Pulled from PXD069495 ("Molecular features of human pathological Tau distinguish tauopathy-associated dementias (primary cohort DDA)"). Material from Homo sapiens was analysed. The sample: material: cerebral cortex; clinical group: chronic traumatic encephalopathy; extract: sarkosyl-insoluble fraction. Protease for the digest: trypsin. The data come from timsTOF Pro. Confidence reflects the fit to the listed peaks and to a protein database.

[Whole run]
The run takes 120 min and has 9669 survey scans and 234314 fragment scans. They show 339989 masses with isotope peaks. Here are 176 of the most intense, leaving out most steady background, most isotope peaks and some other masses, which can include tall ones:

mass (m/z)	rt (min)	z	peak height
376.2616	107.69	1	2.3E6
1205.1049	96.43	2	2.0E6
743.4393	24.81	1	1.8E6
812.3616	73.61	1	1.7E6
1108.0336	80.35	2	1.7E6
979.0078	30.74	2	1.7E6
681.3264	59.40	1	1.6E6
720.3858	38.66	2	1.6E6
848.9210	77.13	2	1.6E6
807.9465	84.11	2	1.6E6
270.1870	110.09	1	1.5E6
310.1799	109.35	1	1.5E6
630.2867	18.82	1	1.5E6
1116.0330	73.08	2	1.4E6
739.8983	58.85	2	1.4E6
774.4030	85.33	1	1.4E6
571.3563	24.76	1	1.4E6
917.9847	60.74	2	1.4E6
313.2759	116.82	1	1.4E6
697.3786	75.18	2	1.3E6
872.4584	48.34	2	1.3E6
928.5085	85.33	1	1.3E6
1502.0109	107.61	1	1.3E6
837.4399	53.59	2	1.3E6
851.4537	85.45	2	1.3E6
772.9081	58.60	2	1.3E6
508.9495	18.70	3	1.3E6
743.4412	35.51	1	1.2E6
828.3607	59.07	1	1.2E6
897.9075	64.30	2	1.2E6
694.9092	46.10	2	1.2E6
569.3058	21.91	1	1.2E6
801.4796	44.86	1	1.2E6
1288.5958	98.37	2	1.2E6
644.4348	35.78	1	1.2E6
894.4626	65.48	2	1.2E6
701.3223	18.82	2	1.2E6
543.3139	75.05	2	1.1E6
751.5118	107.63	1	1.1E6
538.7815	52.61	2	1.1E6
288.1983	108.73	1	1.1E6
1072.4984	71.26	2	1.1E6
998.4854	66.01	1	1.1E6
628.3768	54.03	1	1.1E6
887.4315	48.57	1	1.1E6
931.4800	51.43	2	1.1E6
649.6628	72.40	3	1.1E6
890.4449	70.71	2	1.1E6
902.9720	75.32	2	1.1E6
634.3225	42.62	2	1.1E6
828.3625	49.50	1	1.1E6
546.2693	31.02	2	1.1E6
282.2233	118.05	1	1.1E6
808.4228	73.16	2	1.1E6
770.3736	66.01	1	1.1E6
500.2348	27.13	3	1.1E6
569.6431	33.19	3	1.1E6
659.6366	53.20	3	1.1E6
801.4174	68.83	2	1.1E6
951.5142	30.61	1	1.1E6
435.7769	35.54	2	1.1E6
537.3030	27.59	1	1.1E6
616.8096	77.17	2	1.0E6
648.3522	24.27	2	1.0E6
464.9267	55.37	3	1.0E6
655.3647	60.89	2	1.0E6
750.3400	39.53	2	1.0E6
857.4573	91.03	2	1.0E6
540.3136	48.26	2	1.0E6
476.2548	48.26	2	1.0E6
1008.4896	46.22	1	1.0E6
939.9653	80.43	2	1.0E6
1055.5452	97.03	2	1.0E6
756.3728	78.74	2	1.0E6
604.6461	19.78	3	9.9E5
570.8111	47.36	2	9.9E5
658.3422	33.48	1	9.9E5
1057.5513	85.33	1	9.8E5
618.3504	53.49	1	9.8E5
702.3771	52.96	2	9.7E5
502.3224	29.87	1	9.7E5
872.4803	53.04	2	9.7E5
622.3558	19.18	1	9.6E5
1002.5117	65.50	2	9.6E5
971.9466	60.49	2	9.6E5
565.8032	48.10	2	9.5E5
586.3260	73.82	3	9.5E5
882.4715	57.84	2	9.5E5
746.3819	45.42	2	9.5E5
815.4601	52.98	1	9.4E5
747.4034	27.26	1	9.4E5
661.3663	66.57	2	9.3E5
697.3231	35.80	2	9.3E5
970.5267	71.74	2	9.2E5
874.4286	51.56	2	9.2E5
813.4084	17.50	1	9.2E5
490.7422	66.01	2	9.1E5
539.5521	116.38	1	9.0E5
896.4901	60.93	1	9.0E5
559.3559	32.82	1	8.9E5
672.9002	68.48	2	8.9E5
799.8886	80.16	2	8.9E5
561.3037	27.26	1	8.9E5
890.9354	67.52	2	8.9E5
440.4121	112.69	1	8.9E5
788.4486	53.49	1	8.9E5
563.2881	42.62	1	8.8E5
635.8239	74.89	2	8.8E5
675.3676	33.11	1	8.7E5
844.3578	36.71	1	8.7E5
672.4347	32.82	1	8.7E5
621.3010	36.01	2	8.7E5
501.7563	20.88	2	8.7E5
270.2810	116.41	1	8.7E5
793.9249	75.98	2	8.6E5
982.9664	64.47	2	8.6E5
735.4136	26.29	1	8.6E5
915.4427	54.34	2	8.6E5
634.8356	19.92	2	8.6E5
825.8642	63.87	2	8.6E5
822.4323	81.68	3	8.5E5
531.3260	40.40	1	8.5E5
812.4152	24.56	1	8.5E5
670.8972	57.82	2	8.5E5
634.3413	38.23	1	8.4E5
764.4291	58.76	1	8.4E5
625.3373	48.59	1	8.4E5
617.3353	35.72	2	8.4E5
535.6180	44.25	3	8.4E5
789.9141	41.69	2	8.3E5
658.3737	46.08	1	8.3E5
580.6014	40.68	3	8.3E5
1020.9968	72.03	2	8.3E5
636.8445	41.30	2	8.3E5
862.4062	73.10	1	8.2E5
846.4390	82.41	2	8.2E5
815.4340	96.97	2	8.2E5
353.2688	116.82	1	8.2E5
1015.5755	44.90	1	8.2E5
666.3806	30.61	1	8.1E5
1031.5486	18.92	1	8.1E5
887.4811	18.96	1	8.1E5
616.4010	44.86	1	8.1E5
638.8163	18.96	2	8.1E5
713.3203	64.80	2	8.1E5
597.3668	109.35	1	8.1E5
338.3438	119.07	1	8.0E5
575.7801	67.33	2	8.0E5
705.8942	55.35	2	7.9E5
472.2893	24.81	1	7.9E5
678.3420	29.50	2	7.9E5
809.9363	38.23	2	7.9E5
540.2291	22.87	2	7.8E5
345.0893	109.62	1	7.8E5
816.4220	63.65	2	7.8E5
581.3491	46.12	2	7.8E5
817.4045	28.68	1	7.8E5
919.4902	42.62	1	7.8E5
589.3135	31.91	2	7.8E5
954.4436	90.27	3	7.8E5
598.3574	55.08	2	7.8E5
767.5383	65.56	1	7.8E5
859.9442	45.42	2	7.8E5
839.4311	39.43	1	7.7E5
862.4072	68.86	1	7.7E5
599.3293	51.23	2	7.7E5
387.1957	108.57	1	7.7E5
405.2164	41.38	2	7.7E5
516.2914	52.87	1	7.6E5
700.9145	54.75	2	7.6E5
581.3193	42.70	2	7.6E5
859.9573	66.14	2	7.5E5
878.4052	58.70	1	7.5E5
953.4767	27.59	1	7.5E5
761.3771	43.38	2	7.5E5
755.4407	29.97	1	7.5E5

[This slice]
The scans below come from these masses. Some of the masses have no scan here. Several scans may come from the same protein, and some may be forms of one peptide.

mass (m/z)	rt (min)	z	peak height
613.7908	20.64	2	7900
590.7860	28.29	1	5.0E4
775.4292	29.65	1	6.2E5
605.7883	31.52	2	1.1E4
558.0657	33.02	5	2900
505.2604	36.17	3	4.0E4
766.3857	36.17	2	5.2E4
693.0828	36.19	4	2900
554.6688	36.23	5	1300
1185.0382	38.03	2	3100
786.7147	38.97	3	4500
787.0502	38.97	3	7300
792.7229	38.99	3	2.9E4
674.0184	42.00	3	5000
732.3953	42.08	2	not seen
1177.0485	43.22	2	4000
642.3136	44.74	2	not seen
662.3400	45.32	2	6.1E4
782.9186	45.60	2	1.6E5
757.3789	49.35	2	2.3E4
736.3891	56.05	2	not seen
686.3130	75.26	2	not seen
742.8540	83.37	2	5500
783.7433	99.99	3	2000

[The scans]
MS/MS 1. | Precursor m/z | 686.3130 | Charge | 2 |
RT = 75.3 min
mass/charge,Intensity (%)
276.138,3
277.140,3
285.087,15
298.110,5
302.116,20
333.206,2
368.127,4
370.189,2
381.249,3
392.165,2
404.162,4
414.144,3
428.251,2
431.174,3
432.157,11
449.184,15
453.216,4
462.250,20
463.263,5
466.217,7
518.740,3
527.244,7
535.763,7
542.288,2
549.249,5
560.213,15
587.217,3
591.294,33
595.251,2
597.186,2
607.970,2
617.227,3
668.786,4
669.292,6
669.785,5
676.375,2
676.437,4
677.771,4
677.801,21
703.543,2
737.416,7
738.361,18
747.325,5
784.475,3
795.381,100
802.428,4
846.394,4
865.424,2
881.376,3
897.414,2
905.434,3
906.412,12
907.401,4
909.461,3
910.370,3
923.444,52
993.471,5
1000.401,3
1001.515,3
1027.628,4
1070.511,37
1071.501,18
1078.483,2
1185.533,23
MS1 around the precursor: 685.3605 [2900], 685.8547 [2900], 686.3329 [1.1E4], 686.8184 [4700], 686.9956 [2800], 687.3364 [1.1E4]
Suggested sequence: WDFQGFEC[+71.0371]IR (99%)
Fragment matches: y3 = 462.250 | y4 = 591.294 | y5 = 738.361 | y6 = 795.381 | y7 = 923.444 | y8 = 1070.511 | y8++ = 535.763 | y9 = 1185.533 | b2 = 302.116 | b3 = 449.184 | b7 = 910.370 | y7-H2O = 905.434 | y7-NH3 = 906.412 | y7-H2O++ = 453.216 | y8-NH3++ = 527.244 | b3-H2O = 431.174 | b4-NH3 = 560.213 | parent-NH3++ = 677.801

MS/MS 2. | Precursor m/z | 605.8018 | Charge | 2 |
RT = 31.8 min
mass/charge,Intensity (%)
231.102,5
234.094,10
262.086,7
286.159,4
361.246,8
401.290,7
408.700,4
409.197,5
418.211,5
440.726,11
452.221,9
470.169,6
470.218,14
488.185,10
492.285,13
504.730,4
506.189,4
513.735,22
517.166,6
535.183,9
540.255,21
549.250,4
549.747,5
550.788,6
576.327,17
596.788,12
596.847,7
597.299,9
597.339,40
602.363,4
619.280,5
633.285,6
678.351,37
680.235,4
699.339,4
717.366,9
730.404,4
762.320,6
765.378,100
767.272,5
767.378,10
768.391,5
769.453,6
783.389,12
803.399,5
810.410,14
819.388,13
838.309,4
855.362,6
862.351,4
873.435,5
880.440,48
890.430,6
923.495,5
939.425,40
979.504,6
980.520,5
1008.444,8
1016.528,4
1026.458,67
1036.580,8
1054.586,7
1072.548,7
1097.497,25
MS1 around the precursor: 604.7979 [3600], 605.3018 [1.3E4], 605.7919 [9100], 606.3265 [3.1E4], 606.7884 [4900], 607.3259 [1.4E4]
Suggested sequence: LASC[+71.0371]SADMTIK (99%)
Fragment matches: y3 = 361.246 | y4 = 492.285 | y6 = 678.351 | y7 = 765.378 | y8 = 939.425 | y8++ = 470.218 | y9 = 1026.458 | y9++ = 513.735 | y10 = 1097.497 | y10++ = 549.250 | y9-H2O = 1008.444 | y9-H2O++ = 504.730 | y10-H2O++ = 540.255 | parent-H2O++ = 596.788 | internal SC[+71.0371] = 262.086 | y10++ isotope = 549.747

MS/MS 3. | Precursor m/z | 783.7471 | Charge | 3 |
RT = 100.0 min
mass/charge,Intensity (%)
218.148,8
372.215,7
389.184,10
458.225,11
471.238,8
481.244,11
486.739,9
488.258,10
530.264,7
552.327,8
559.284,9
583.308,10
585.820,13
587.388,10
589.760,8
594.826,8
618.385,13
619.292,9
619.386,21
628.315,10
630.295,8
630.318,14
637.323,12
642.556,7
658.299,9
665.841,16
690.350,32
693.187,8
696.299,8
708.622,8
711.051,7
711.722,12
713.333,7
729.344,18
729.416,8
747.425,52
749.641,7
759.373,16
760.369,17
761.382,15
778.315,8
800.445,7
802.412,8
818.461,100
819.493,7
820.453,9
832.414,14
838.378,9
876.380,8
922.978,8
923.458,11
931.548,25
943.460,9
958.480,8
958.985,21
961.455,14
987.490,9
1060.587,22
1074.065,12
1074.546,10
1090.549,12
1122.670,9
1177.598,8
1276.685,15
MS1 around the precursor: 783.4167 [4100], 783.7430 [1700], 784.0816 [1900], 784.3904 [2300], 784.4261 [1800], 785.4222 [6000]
Suggested sequence: TTPYQVAAEISQELAESTVIAK (99%)
Fragment matches: y2 = 218.148 | y6 = 618.385 | y7 = 747.425 | y8 = 818.461 | y9 = 931.548 | y10 = 1060.587 | y11++ = 594.826 | y20++ = 1074.065 | b6 = 690.350 | b7 = 761.382 | b8 = 832.414 | b9 = 961.455 | b10 = 1074.546 | y7-H2O = 729.416 | y8-H2O = 800.445 | y11-H2O++ = 585.820 | b9-H2O = 943.460 | internal PYQ = 389.184 | internal EISQ = 458.225 | internal PYQVA = 559.284

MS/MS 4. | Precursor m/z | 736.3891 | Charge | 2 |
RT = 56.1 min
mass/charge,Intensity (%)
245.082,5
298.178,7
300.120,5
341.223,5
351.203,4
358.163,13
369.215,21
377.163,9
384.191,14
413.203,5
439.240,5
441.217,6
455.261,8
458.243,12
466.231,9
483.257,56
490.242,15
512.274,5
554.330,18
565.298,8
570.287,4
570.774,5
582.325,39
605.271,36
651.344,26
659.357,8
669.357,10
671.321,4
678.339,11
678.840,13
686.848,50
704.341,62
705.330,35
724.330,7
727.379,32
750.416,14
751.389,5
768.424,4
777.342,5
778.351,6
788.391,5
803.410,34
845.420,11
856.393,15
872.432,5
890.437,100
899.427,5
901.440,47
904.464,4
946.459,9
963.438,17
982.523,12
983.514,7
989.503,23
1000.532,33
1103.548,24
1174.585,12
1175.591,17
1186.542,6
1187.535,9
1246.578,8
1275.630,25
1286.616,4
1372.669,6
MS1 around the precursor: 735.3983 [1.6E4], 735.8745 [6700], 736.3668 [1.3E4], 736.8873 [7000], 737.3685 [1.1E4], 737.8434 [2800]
Suggested sequence: QVMVIPVGPTC[+71.0371]EK (90%)
Fragment matches: y6 = 705.330 | y8 = 901.440 | b4 = 458.243 | b4-NH3 = 441.217 | b6-NH3 = 651.344 | b7-NH3 = 750.416 | parent-H2O++ = 727.379

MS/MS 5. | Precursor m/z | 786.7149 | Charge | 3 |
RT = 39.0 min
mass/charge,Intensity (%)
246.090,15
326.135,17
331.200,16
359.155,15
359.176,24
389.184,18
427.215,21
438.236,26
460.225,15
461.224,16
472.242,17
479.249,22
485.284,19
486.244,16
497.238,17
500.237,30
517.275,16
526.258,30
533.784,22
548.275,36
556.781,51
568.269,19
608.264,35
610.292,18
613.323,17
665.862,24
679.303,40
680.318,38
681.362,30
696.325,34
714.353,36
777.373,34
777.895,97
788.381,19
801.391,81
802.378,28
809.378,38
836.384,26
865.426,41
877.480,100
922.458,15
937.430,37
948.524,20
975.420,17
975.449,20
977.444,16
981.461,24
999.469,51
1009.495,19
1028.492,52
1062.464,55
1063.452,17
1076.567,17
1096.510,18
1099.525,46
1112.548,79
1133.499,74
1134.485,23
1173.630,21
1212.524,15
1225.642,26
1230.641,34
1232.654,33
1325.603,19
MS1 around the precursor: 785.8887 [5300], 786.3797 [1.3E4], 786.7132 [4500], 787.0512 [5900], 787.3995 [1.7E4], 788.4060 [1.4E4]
Suggested sequence: MVRPNQDGTLIASC[+71.0371]SNDQT[-18.0106]VR (35%)
Fragment matches: y4 = 485.284 | y6 = 714.353 | y7 = 801.391 | y8 = 975.420 | y9 = 1062.464 | y10 = 1133.499 | b9 = 999.469 | b9++ = 500.237 | b10 = 1112.548 | b10++ = 556.781 | b11 = 1225.642 | b11++ = 613.323 | b17++ = 937.430 | b9-H2O = 981.461

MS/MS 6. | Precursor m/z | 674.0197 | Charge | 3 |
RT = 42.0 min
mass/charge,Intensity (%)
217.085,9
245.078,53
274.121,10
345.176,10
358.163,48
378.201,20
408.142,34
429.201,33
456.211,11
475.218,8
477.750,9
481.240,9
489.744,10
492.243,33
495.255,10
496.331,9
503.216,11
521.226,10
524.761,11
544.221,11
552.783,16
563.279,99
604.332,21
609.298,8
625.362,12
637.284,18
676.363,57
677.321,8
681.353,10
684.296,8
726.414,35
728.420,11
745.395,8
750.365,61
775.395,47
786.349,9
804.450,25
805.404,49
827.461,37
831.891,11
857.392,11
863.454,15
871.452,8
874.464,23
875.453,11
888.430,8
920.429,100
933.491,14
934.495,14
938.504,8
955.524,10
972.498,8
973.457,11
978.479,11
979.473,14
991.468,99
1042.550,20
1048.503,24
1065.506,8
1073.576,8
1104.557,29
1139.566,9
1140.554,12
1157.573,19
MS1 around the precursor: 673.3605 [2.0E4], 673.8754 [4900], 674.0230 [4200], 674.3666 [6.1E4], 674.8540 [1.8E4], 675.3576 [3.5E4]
Suggested sequence: TKDEYLINSQTTEHIVK selected as M+1 (90%)
Fragment matches: y4 = 496.331 | y5 = 625.362 | y6 = 726.414 | y7 = 827.461 | y8 = 955.524 | y9 = 1042.550 | b3 = 345.176 | b5 = 637.284 | b6 = 750.365 | b7 = 863.454 | y8-NH3 = 938.504 | y10-NH3 = 1139.566 | b4-H2O = 456.211
Probably mixed in: DELADEIANSSGK (2+, m/z 674.82): b2 = 245.078 | b3 = 358.163 | y4 = 378.201 | b4 = 429.201 | y5 = 492.243 | b5 = 544.221 | y6 = 563.279 | y7 = 676.363 | b7 = 786.349 | y8 = 805.404 | b8 = 857.392 | y9 = 920.429 | y10 = 991.468 | y11 = 1104.557

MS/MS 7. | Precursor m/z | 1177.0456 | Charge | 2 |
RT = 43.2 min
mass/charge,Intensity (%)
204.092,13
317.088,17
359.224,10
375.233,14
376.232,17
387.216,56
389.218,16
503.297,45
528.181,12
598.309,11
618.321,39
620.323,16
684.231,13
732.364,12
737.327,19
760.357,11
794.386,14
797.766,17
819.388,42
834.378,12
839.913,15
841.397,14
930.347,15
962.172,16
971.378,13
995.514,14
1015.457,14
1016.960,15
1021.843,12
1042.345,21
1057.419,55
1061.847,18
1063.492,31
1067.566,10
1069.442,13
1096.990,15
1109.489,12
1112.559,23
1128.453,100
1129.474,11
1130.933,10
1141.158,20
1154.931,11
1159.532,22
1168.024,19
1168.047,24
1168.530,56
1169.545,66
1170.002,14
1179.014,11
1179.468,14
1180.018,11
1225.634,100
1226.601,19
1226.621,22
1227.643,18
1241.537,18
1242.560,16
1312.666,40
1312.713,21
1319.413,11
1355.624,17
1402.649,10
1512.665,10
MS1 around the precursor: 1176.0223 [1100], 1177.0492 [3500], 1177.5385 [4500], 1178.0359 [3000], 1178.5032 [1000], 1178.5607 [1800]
Suggested sequence: MVRPNQDGTLIASC[+47.9847]SNDQTVR (85%)
Fragment matches: y3 = 375.233 | y4 = 503.297 | y5 = 618.321 | y6 = 732.364 | y7 = 819.388 | y9 = 1057.419 | y10 = 1128.453 | y11 = 1241.537 | b3 = 387.216 | b5 = 598.309 | b7 = 841.397 | b10 = 1112.559 | b11 = 1225.634 | a3 = 359.224 | parent-H2O++ = 1168.047 | parent-NH3++ = 1168.530

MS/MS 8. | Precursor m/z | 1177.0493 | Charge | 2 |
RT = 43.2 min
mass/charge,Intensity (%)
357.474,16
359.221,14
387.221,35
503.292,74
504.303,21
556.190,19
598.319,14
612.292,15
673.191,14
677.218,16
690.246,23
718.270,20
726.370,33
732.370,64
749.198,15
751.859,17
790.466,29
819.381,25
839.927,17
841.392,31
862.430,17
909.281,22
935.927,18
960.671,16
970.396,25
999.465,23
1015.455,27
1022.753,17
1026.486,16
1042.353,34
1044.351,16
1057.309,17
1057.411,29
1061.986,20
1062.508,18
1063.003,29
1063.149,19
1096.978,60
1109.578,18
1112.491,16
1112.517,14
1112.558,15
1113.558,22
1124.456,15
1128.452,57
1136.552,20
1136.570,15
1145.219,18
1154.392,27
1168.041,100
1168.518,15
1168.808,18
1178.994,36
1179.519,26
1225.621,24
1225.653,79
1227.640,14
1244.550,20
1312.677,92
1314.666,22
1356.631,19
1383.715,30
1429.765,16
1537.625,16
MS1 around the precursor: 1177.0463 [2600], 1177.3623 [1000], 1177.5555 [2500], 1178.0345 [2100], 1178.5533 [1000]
Same precursor as scan 7 and at about the same time. Recurring here: scan 7's b7, b10, b11, y4, y6, y7, y9 and y10.
Suggested sequence: MVRPNQDGTLIASC[+47.9847]SNDQTVR (85%)
Fragment matches: y4 = 503.292 | y6 = 732.370 | y7 = 819.381 | y8 = 970.396 | y9 = 1057.411 | y10 = 1128.452 | y19++ = 1061.986 | b3 = 387.221 | b5 = 598.319 | b6 = 726.370 | b7 = 841.392 | b9 = 999.465 | b10 = 1112.558 | b11 = 1225.621 | b13 = 1383.715 | a3 = 359.221 | parent-H2O++ = 1168.041 | parent-NH3++ = 1168.518

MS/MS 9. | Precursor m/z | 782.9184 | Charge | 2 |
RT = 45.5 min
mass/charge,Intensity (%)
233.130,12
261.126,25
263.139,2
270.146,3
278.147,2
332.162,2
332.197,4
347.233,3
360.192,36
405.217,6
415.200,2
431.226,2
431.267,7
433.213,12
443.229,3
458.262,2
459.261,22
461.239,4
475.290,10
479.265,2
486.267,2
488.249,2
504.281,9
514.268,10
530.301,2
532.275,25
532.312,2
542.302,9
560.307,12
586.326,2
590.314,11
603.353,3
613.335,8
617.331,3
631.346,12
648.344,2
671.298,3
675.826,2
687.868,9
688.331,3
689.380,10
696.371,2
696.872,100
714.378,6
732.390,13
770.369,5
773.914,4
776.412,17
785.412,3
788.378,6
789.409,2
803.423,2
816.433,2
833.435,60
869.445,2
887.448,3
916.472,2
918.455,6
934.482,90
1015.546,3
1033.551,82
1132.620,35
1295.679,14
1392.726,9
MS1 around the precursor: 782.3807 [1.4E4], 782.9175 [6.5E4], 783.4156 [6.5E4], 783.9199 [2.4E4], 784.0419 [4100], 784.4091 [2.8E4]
Suggested sequence: TAPYVVTGSVDQTVK (99%)
Fragment matches: y3 = 347.233 | y4 = 475.290 | y5 = 590.314 | y6 = 689.380 | y7 = 776.412 | y8 = 833.435 | y9 = 934.482 | y10 = 1033.551 | y11 = 1132.620 | y12 = 1295.679 | y12++ = 648.344 | y13 = 1392.726 | y13++ = 696.872 | b3 = 270.146 | b4 = 433.213 | b5 = 532.275 | b6 = 631.346 | b7 = 732.390 | b8 = 789.409 | y4-NH3 = 458.262 | y9-H2O = 916.472 | y10-H2O = 1015.546 | y13-H2O++ = 687.868 | b4-H2O = 415.200 | b5-H2O = 514.268 | b6-H2O = 613.335 | b7-H2O = 714.378 | a5 = 504.281 | a6 = 603.353 | parent-H2O++ = 773.914 | internal YV = 263.139 | internal APY = 332.162 | internal PYV = 360.192 | internal APYV = 431.226 | internal PYVV = 459.261 | internal PYVVT = 560.307 | internal PYVVTG = 617.331

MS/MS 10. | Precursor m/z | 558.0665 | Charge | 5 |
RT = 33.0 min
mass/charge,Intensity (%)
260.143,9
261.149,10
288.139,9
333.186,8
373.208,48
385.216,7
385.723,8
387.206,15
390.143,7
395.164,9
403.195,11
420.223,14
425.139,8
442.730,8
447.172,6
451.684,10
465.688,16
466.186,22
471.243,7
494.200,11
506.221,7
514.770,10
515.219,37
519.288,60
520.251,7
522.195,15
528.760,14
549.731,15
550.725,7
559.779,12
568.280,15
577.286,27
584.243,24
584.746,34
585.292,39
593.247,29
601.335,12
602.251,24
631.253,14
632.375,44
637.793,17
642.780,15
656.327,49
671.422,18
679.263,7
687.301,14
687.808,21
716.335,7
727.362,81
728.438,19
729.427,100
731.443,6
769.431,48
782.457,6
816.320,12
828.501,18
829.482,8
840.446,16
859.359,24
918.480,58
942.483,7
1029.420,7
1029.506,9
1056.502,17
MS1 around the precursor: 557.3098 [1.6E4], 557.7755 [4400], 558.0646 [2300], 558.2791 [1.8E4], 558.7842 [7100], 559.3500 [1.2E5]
Suggested sequence: TMHGHDHNVSSVAIM[+15.9949]PN[+0.9840]GDHIVSASR (90%)
Fragment matches: y3 = 333.186 | y4 = 420.223 | y5 = 519.288 | y5++ = 260.143 | y6 = 632.375 | y7 = 769.431 | y7++ = 385.216 | y8++ = 442.730 | y9++ = 471.243 | y10 = 1056.502 | y10++ = 528.760 | y11++ = 577.286 | b6 = 679.263 | b7 = 816.320 | b8++ = 465.688 | b9 = 1029.420 | b9++ = 515.219 | b11++ = 602.251 | b13++ = 687.301 | y4-NH3 = 403.195 | y10-NH3++ = 520.251 | y11-H2O++ = 568.280 | b9-H2O++ = 506.221 | b10-H2O++ = 549.731 | b11-H2O++ = 593.247 | b12-H2O++ = 642.780 | internal VSSV = 373.208 | internal N[+0.9840]GDH = 425.139 | internal HGHD = 447.172 | internal PN[+0.9840]GDH = 522.195 | b13++ isotope = 687.808

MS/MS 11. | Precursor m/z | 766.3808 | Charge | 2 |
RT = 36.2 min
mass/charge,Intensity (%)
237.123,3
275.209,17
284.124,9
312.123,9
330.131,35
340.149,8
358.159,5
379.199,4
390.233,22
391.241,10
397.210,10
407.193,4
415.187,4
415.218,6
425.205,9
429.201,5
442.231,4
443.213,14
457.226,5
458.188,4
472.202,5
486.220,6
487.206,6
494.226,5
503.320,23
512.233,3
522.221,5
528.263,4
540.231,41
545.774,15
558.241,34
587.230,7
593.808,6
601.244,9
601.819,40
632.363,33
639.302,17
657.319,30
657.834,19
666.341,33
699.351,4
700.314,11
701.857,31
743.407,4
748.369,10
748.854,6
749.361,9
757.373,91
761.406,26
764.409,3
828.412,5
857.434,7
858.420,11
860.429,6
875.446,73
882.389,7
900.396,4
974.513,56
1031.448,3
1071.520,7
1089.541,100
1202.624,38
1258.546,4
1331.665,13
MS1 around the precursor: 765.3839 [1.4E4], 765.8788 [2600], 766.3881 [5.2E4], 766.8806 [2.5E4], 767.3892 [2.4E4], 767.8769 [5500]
Suggested sequence: EAELDVNEELDKK (99%)
Fragment matches: y2 = 275.209 | y3 = 390.233 | y4 = 503.320 | y5 = 632.363 | y6 = 761.406 | y7 = 875.446 | y8 = 974.513 | y9 = 1089.541 | y10 = 1202.624 | y10++ = 601.819 | y11 = 1331.665 | y11++ = 666.341 | y12++ = 701.857 | b3 = 330.131 | b4 = 443.213 | b5 = 558.241 | b6 = 657.319 | b8 = 900.396 | y6-H2O = 743.407 | y7-H2O = 857.434 | y7-NH3 = 858.420 | y9-H2O = 1071.520 | y11-NH3++ = 657.834 | b3-H2O = 312.123 | b4-H2O = 425.205 | b5-H2O = 540.231 | b6-H2O = 639.302 | b8-H2O = 882.389 | a4 = 415.218 | parent-H2O++ = 757.373 | internal ELD-H2O = 340.149 | internal ELD = 358.159 | internal AELD = 429.201 | internal LDVN = 442.231 | internal DVNE = 458.188 | internal VNEE = 472.202 | internal NEEL = 486.220 | internal EELD = 487.206

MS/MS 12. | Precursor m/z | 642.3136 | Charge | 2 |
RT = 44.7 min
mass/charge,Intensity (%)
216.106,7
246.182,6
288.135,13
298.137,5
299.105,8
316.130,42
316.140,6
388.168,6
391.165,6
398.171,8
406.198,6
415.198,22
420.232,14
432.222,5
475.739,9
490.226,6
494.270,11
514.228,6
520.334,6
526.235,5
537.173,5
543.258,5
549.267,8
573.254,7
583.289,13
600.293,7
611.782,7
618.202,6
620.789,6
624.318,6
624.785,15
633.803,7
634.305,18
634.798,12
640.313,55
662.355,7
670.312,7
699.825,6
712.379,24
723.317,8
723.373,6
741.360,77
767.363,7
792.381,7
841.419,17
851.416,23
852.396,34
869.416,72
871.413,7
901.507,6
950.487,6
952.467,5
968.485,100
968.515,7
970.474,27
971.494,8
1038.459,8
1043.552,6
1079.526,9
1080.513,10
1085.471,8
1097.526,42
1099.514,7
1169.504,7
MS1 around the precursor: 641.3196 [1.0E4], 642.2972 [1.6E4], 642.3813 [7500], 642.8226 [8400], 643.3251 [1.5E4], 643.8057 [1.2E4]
Suggested sequence: WEVQTGYC[+71.0371]VK (99%)
Fragment matches: y2 = 246.182 | y3 = 420.232 | y4 = 583.289 | y5 = 640.313 | y6 = 741.360 | y7 = 869.416 | y8 = 968.485 | y9 = 1097.526 | y9++ = 549.267 | b2 = 316.130 | b3 = 415.198 | b4 = 543.258 | y7-H2O = 851.416 | y7-NH3 = 852.396 | y8-H2O = 950.487 | y8-H2O++ = 475.739 | y9-H2O = 1079.526 | y9-NH3 = 1080.513 | b4-NH3 = 526.235 | a2 = 288.135 | parent-NH3++ = 633.803

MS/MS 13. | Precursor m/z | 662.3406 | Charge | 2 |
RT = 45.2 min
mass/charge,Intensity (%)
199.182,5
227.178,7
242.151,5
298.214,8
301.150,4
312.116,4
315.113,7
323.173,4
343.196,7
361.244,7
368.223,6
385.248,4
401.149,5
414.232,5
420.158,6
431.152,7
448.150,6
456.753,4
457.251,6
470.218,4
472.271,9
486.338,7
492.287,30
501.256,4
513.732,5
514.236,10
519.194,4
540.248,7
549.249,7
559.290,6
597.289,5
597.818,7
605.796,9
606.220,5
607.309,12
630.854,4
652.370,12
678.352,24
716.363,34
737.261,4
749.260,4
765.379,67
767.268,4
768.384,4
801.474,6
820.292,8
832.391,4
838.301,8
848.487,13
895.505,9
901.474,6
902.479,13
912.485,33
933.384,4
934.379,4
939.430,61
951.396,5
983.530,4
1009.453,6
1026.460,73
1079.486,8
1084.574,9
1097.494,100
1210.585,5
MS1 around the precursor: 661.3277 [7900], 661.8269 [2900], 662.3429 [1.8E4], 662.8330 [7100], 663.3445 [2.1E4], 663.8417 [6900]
Compared with scan 2, this peptide measures about 113.08 Da heavier. The peaks in common include scan 2's y6, y7, y8, y8++, y9, y9++, y10 and y10++.
Suggested sequence: LLASC[+71.0371]SADMTIK (99%)
Fragment matches: y3 = 361.244 | y4 = 492.287 | y5 = 607.309 | y6 = 678.352 | y7 = 765.379 | y8 = 939.430 | y8++ = 470.218 | y9 = 1026.460 | y9++ = 513.732 | y10 = 1097.494 | y10++ = 549.249 | y11 = 1210.585 | y11++ = 605.796 | b2 = 227.178 | b3 = 298.214 | b4 = 385.248 | b5 = 559.290 | b8 = 832.391 | y9-NH3 = 1009.453 | y10-H2O = 1079.486 | y10-H2O++ = 540.248 | y11-NH3++ = 597.289 | a2 = 199.182 | internal ASC[+71.0371]S = 420.158 | internal C[+71.0371]SAD = 448.150

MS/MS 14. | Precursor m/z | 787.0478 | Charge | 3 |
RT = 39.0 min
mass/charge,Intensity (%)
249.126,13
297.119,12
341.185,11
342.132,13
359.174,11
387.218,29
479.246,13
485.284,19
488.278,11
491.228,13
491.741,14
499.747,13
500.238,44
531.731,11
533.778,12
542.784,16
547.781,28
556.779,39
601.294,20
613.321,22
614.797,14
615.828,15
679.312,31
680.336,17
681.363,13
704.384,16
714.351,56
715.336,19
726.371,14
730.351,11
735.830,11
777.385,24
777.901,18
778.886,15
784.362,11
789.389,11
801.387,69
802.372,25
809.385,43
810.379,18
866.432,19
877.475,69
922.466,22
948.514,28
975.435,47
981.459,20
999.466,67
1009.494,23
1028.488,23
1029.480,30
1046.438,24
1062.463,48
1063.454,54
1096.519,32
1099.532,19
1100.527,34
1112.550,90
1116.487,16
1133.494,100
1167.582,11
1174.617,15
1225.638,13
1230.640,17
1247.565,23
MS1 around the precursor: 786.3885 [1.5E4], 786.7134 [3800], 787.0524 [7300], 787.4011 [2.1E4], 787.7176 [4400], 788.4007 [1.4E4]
Suggested sequence: MVRPNQDGTLIASC[+71.0371]SN[-17.0265]DQTVR (20%); else MVRPNQDGTLIASC[+71.0371]SNDQ[-17.0265]TVR (15%)
The doubt is over which residue is modified.
Fragment matches for the leading candidate: y6 = 715.336 | y7 = 802.372 | y9 = 1063.454 | y11 = 1247.565 | b3 = 387.218 | b6 = 726.371 | b9 = 999.466 | b9++ = 500.238 | b10 = 1112.550 | b10++ = 556.779 | b11 = 1225.638 | b11++ = 613.321 | y4-H2O = 485.284 | y5-NH3 = 601.294 | y7-H2O = 784.362 | b9-H2O = 981.459 | b9-H2O++ = 491.228

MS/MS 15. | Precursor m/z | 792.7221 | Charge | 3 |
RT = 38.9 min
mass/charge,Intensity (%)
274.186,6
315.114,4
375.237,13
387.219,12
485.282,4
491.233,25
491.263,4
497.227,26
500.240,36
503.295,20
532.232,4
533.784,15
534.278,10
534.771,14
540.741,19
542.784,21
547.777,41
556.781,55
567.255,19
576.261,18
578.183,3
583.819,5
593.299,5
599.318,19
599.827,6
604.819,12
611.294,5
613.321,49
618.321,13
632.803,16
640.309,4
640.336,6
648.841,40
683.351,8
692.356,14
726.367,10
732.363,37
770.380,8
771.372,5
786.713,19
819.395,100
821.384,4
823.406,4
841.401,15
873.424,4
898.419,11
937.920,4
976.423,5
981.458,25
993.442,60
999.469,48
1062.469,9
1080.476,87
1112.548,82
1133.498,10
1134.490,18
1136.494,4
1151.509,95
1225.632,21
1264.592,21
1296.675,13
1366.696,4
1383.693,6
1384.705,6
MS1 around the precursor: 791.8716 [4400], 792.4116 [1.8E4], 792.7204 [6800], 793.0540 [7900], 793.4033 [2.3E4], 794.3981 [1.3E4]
Against scan 8, this peptide measures about 23.06 Da heavier. The peaks in common include scan 8's b7, b9, b10, b11, b13, y4, y6 and y7. Moved by the same mass: scan 8's y8 to 993.442, y9 to 1080.476, y10 to 1151.509.
Suggested sequence: MVRPNQDGTLIASC[+71.0371]SNDQTVR (99%)
Fragment matches: y2 = 274.186 | y3 = 375.237 | y4 = 503.295 | y5 = 618.321 | y6 = 732.363 | y7 = 819.395 | y8 = 993.442 | y8++ = 497.227 | y9 = 1080.476 | y9++ = 540.741 | y10 = 1151.509 | y10++ = 576.261 | y11 = 1264.592 | y11++ = 632.803 | b3 = 387.219 | b6 = 726.367 | b7 = 841.401 | b8 = 898.419 | b9 = 999.469 | b9++ = 500.240 | b10 = 1112.548 | b10++ = 556.781 | b11 = 1225.632 | b11++ = 613.321 | b12 = 1296.675 | b12++ = 648.841 | b13 = 1383.693 | b13++ = 692.356 | y4-H2O = 485.282 | y8-NH3 = 976.423 | y9-H2O = 1062.469 | y9-NH3++ = 532.232 | y10-H2O = 1133.498 | y10-NH3 = 1134.490 | y10-H2O++ = 567.255 | b9-H2O = 981.458 | b9-H2O++ = 491.233 | b10-H2O++ = 547.777 | b12-NH3++ = 640.336 | b13-NH3 = 1366.696 | b13-H2O++ = 683.351 | b14-H2O++ = 770.380 | parent-H2O+++ = 786.713 | b13 isotope = 1384.705

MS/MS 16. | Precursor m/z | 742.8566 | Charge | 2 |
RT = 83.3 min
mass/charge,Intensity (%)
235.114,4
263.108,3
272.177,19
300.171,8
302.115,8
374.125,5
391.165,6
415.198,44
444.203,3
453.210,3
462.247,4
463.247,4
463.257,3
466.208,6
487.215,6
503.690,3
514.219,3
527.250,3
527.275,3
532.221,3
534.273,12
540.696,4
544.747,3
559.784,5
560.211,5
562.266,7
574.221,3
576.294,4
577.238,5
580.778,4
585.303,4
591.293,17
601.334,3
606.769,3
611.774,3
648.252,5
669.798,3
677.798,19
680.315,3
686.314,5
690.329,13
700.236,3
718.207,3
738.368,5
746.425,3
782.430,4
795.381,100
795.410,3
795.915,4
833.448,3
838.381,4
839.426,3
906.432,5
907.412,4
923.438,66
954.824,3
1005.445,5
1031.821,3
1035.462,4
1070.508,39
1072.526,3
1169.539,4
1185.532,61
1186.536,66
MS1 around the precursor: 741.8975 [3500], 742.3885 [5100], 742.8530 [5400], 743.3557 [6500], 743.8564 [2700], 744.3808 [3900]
Against scan 1, the neutral mass is about 113.09 Da heavier. Shared peaks include scan 1's y3, y4, y5, y6, y7, y8 and y9. Shifted by that mass: scan 1's b2 to 415.198 (b3 here), b3 to 562.266 (b4 here).
Suggested sequence: LWDFQGFEC[+71.0371]IR (99%)
Fragment matches: y3 = 462.247 | y4 = 591.293 | y5 = 738.368 | y6 = 795.381 | y7 = 923.438 | y8 = 1070.508 | y9 = 1185.532 | y10++ = 686.314 | b2 = 300.171 | b3 = 415.198 | b4 = 562.266 | b5 = 690.329 | y8-NH3++ = 527.250 | y10-NH3++ = 677.798 | b8-H2O = 1005.445 | a2 = 272.177 | a4 = 534.273 | internal WD = 302.115 | internal DFQ = 391.165 | internal WDFQ = 577.238 | y9 isotope = 1186.536

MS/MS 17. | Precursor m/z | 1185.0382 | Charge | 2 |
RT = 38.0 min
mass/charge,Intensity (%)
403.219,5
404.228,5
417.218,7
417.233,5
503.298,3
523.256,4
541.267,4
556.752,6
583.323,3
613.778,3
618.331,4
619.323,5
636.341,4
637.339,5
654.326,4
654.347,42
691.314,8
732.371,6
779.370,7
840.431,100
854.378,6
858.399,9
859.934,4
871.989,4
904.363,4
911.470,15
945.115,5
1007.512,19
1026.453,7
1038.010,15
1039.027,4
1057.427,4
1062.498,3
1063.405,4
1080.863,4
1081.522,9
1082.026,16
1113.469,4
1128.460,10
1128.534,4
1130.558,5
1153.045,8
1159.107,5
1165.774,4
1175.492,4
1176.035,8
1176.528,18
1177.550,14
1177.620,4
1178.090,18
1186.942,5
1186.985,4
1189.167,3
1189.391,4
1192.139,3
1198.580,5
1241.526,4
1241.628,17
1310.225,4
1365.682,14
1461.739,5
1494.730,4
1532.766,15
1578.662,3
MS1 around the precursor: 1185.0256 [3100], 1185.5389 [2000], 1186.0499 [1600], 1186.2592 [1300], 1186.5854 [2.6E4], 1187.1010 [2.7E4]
Suggested sequence: M[+15.9949]VRPNQDGTLIASC[+47.9847]SNDQTVR (35%)
Fragment matches: y4 = 503.298 | y5 = 618.331 | y6 = 732.371 | y9 = 1057.427 | y10 = 1128.460 | y11 = 1241.526 | b3 = 403.219 | b10 = 1128.534 | b11 = 1241.628 | parent-CH4SO++ = 1153.045 | parent-H2O++ = 1176.035 | parent-NH3++ = 1176.528

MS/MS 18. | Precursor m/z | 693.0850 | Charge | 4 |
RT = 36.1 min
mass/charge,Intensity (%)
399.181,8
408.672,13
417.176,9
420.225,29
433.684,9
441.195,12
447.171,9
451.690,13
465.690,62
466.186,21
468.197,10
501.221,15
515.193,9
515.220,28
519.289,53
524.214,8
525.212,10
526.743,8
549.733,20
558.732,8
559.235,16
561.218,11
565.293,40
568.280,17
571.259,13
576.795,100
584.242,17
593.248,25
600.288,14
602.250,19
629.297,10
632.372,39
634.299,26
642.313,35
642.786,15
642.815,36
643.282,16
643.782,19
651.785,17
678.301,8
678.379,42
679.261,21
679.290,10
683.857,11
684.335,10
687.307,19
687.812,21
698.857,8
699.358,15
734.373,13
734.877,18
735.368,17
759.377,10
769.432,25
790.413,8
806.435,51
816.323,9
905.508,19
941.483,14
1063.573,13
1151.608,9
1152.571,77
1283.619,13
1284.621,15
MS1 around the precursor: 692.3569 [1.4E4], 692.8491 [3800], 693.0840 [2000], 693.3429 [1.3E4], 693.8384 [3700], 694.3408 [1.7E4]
Relative to scan 10, the neutral mass is about 16.99 Da lighter. The peaks in common include that scan's b8++, b9++, b11++, b13++, y4, y5, y6 and y7.
Suggested sequence: TMHGHDHNVSSVAIMPNGDHIVSASR (99%)
Fragment matches: y4 = 420.225 | y5 = 519.289 | y6 = 632.372 | y7 = 769.432 | y9 = 941.483 | y11 = 1152.571 | y11++ = 576.795 | y12 = 1283.619 | y12++ = 642.313 | y13++ = 698.857 | y14++ = 734.373 | b6 = 679.261 | b7 = 816.323 | b8++ = 465.690 | b9++ = 515.220 | b10++ = 558.732 | b11++ = 602.250 | b12++ = 651.785 | b13++ = 687.307 | b18+++ = 629.297 | y11-NH3++ = 568.280 | b10-H2O++ = 549.733 | b11-H2O++ = 593.248 | b12-H2O++ = 642.786 | b12-NH3++ = 643.282 | b13-H2O++ = 678.301 | internal HGHD = 447.171 | internal PNGDHI = 634.299 | y12++ isotope = 642.815 | b12-NH3++ isotope = 643.782 | b13++ isotope = 687.812 | y14++ isotope = 734.877 | y12 isotope = 1284.621

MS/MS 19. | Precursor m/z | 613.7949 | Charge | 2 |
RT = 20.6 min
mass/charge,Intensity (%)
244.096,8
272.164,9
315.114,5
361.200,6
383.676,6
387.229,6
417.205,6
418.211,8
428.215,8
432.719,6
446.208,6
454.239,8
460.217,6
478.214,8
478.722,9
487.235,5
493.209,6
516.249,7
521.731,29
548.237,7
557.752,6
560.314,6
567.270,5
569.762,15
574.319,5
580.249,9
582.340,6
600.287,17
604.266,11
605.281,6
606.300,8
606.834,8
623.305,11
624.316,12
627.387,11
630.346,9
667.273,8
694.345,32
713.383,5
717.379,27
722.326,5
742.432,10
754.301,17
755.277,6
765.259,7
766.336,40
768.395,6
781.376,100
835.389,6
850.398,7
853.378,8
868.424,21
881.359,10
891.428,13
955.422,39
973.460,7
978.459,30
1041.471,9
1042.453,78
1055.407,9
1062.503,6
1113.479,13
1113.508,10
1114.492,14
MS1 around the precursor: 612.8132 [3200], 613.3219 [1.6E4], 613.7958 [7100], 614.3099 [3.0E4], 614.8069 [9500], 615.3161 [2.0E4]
Compared with scan 2, this peptide measures about 15.99 Da heavier. Shifted by that mass, divided by the ion's charge: scan 2's y6 to 694.345, y7 to 781.376, y8 to 955.422, y8++ to 478.214, y9 to 1042.453.
Suggested sequence: LASC[+71.0371]SADM[+15.9949]TIK (99%)
Fragment matches: y5 = 623.305 | y6 = 694.345 | y7 = 781.376 | y8 = 955.422 | y8++ = 478.214 | y9 = 1042.453 | y9++ = 521.731 | y10 = 1113.479 | b3 = 272.164 | b4 = 446.208 | b6 = 604.266 | y6-CH4SO = 630.346 | y7-CH4SO = 717.379 | y8-CH4SO = 891.428 | y9-CH4SO = 978.459 | y10-H2O++ = 548.237 | a4 = 418.211 | parent-NH3++ = 605.281

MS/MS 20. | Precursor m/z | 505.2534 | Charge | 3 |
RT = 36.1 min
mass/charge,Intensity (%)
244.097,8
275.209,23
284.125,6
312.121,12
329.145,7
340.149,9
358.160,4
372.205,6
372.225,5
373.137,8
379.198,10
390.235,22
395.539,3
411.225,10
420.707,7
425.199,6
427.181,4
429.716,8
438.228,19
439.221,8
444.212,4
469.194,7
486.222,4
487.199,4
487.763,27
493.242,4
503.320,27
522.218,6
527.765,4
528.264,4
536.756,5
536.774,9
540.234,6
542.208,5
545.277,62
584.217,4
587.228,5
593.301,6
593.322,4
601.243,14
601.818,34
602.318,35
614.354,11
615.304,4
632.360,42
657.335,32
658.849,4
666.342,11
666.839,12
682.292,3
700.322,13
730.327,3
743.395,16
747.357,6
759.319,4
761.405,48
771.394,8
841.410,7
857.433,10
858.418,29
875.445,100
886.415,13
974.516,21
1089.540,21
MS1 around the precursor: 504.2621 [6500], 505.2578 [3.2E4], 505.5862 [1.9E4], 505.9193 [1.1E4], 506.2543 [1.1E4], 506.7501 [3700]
Compared with scan 11, this peptide measures about 18.01 Da lighter. Shared peaks include that scan's y4, y5, y6, y7, y8, y9, y10++ and y11++. Shifted by that mass: that scan's b3 to 312.121, b4 to 425.199, b5 to 540.234.
Suggested sequence: [-18.0106]-EAELDVNEELDKK (75%)
Fragment matches: y2 = 275.209 | y3 = 390.235 | y4 = 503.320 | y5 = 632.360 | y6 = 761.405 | y7 = 875.445 | y7++ = 438.228 | y8 = 974.516 | y8++ = 487.763 | y9 = 1089.540 | y9++ = 545.277 | y10++ = 601.818 | y11++ = 666.342 | b3 = 312.121 | b4 = 425.199 | b5 = 540.234 | y3-H2O = 372.225 | y5-H2O = 614.354 | y6-H2O = 743.395 | y6-H2O++ = 372.205 | y7-H2O = 857.433 | y7-NH3 = 858.418 | y7-NH3++ = 429.716 | y9-NH3++ = 536.756 | y10-NH3++ = 593.301 | y11-H2O++ = 657.335 | b5-H2O = 522.218 | a3 = 284.125 | internal DVN = 329.145 | internal ELD-H2O = 340.149 | internal ELD = 358.160 | internal NEE = 373.137 | internal NEEL = 486.222 | y10++ isotope = 602.318 | y11++ isotope = 666.839

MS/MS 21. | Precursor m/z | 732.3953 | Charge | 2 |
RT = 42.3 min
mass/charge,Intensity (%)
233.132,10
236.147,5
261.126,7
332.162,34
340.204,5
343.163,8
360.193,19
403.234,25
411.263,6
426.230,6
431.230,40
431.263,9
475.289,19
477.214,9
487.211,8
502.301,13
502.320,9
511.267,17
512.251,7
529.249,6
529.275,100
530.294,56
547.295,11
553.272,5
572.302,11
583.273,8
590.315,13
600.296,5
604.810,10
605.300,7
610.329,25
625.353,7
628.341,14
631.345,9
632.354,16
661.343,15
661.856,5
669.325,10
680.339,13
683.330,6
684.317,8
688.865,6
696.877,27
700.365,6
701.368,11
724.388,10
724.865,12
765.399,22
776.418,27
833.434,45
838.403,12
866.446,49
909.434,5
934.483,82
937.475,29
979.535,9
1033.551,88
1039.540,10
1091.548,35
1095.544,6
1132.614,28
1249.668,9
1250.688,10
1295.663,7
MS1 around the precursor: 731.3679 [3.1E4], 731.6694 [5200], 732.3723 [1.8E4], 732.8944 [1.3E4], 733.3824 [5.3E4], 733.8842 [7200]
Relative to scan 9, the neutral mass is about 101.05 Da lighter. Shared peaks include that scan's y5, y7, y8, y9, y10, y11, y12 and y13++. Moved by the same mass: scan 9's b4 to 332.162 (b3 here), b5 to 431.230 (b4 here), b6 to 530.294 (b5 here), b7 to 631.345 (b6 here).
Suggested sequence: APYVVTGSVDQTVK (99%)
Fragment matches: y4 = 475.289 | y5 = 590.315 | y7 = 776.418 | y8 = 833.434 | y9 = 934.483 | y10 = 1033.551 | y11 = 1132.614 | y12 = 1295.663 | y13++ = 696.877 | b3 = 332.162 | b4 = 431.230 | b5 = 530.294 | b6 = 631.345 | y5-H2O = 572.302 | a4 = 403.234 | a5 = 502.301 | internal PY = 261.126 | internal VDQ = 343.163 | internal PYV = 360.193

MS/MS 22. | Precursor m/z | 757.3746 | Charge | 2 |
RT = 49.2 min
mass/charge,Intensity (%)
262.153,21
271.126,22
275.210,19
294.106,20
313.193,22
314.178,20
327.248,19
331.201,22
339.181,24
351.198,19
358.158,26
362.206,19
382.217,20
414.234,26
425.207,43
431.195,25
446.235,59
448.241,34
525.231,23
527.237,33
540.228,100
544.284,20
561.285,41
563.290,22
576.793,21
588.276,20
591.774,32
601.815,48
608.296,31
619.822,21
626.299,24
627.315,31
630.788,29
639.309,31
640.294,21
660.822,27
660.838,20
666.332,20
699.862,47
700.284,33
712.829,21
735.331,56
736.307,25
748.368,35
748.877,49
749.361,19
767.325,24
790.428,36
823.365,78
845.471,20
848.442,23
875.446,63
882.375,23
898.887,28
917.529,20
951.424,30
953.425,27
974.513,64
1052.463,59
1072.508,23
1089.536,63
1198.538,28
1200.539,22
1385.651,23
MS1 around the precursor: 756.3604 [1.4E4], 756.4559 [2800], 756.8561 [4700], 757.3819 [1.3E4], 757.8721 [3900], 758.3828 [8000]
Against scan 11, this peptide measures about 18.01 Da lighter. Recurring here: that scan's y2, y7, y8, y9, y10++ and y11++. Moved by the same mass: that scan's b4 to 425.207, b5 to 540.228, b6 to 639.309, b8 to 882.375.
Suggested sequence: [-18.0106]-EAELDVNEELDKK (65%)
Fragment matches: y2 = 275.210 | y7 = 875.446 | y8 = 974.513 | y9 = 1089.536 | y10++ = 601.815 | y11++ = 666.332 | b4 = 425.207 | b5 = 540.228 | b6 = 639.309 | b8 = 882.375 | y9-NH3 = 1072.508 | b3-H2O = 294.106 | b7-H2O = 735.331 | b7-NH3 = 736.307 | parent-H2O++ = 748.368 | internal ELD = 358.158

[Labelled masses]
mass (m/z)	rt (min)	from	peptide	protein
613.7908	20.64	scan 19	LASC[+71.0371]SADM[+15.9949]TIK	PAFAH1B1
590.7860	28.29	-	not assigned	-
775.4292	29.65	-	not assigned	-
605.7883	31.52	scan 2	LASC[+71.0371]SADMTIK	PAFAH1B1
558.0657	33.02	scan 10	TMHGHDHNVSSVAIM[+15.9949]PN[+0.9840]GDHIVSASR	PAFAH1B1
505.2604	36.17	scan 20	[-18.0106]-EAELDVNEELDKK (uncertain)	PAFAH1B1, if the peptide is right
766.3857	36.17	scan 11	EAELDVNEELDKK	PAFAH1B1
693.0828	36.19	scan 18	TMHGHDHNVSSVAIMPNGDHIVSASR	PAFAH1B1
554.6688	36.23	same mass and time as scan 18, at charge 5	TMHGHDHNVSSVAIMPNGDHIVSASR	PAFAH1B1
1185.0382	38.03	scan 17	M[+15.9949]VRPNQDGTLIASC[+47.9847]SNDQTVR (only a guess)	PAFAH1B1, if the peptide is right
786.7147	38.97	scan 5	MVRPNQDGTLIASC[+71.0371]SNDQT[-18.0106]VR (only a guess)	PAFAH1B1, if the peptide is right
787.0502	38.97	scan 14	MVRPNQDGTLIASC[+71.0371]SN[-17.0265]DQTVR (only a guess)	PAFAH1B1, if the peptide is right
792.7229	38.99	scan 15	MVRPNQDGTLIASC[+71.0371]SNDQTVR	PAFAH1B1
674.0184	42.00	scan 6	TKDEYLINSQTTEHIVK selected as M+1	IARS2
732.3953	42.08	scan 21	APYVVTGSVDQTVK	PAFAH1B1
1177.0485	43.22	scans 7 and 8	MVRPNQDGTLIASC[+47.9847]SNDQTVR	PAFAH1B1
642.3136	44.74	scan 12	WEVQTGYC[+71.0371]VK	PAFAH1B1
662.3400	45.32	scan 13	LLASC[+71.0371]SADMTIK	PAFAH1B1
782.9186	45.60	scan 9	TAPYVVTGSVDQTVK	PAFAH1B1
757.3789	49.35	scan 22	[-18.0106]-EAELDVNEELDKK (uncertain)	PAFAH1B1, if the peptide is right
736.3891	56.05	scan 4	QVMVIPVGPTC[+71.0371]EK	TARS3
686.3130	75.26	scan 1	WDFQGFEC[+71.0371]IR	PAFAH1B1
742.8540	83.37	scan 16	LWDFQGFEC[+71.0371]IR	PAFAH1B1
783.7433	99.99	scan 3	TTPYQVAAEISQELAESTVIAK	TARS3

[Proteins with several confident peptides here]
- Scans 1, 2, 7, 8, 9, 10, 11, 12, 13, 15, 16, 18, 19 and 21: 10 peptides of Platelet-activating factor acetylhydrolase IB subunit beta (PAFAH1B1, P43034). These scans cover residues 34-46, 164-212, 219-228, 239-259 and 391-405 of its 410 residues. Scans 5, 14, 17, 20 and 22 may belong here too.
- Scans 3 and 4: 2 peptides of Threonine--tRNA ligase 2, cytoplasmic (TARS3, A2RTX5). These scans cover residues 179-200 and 699-711 of its 802 residues.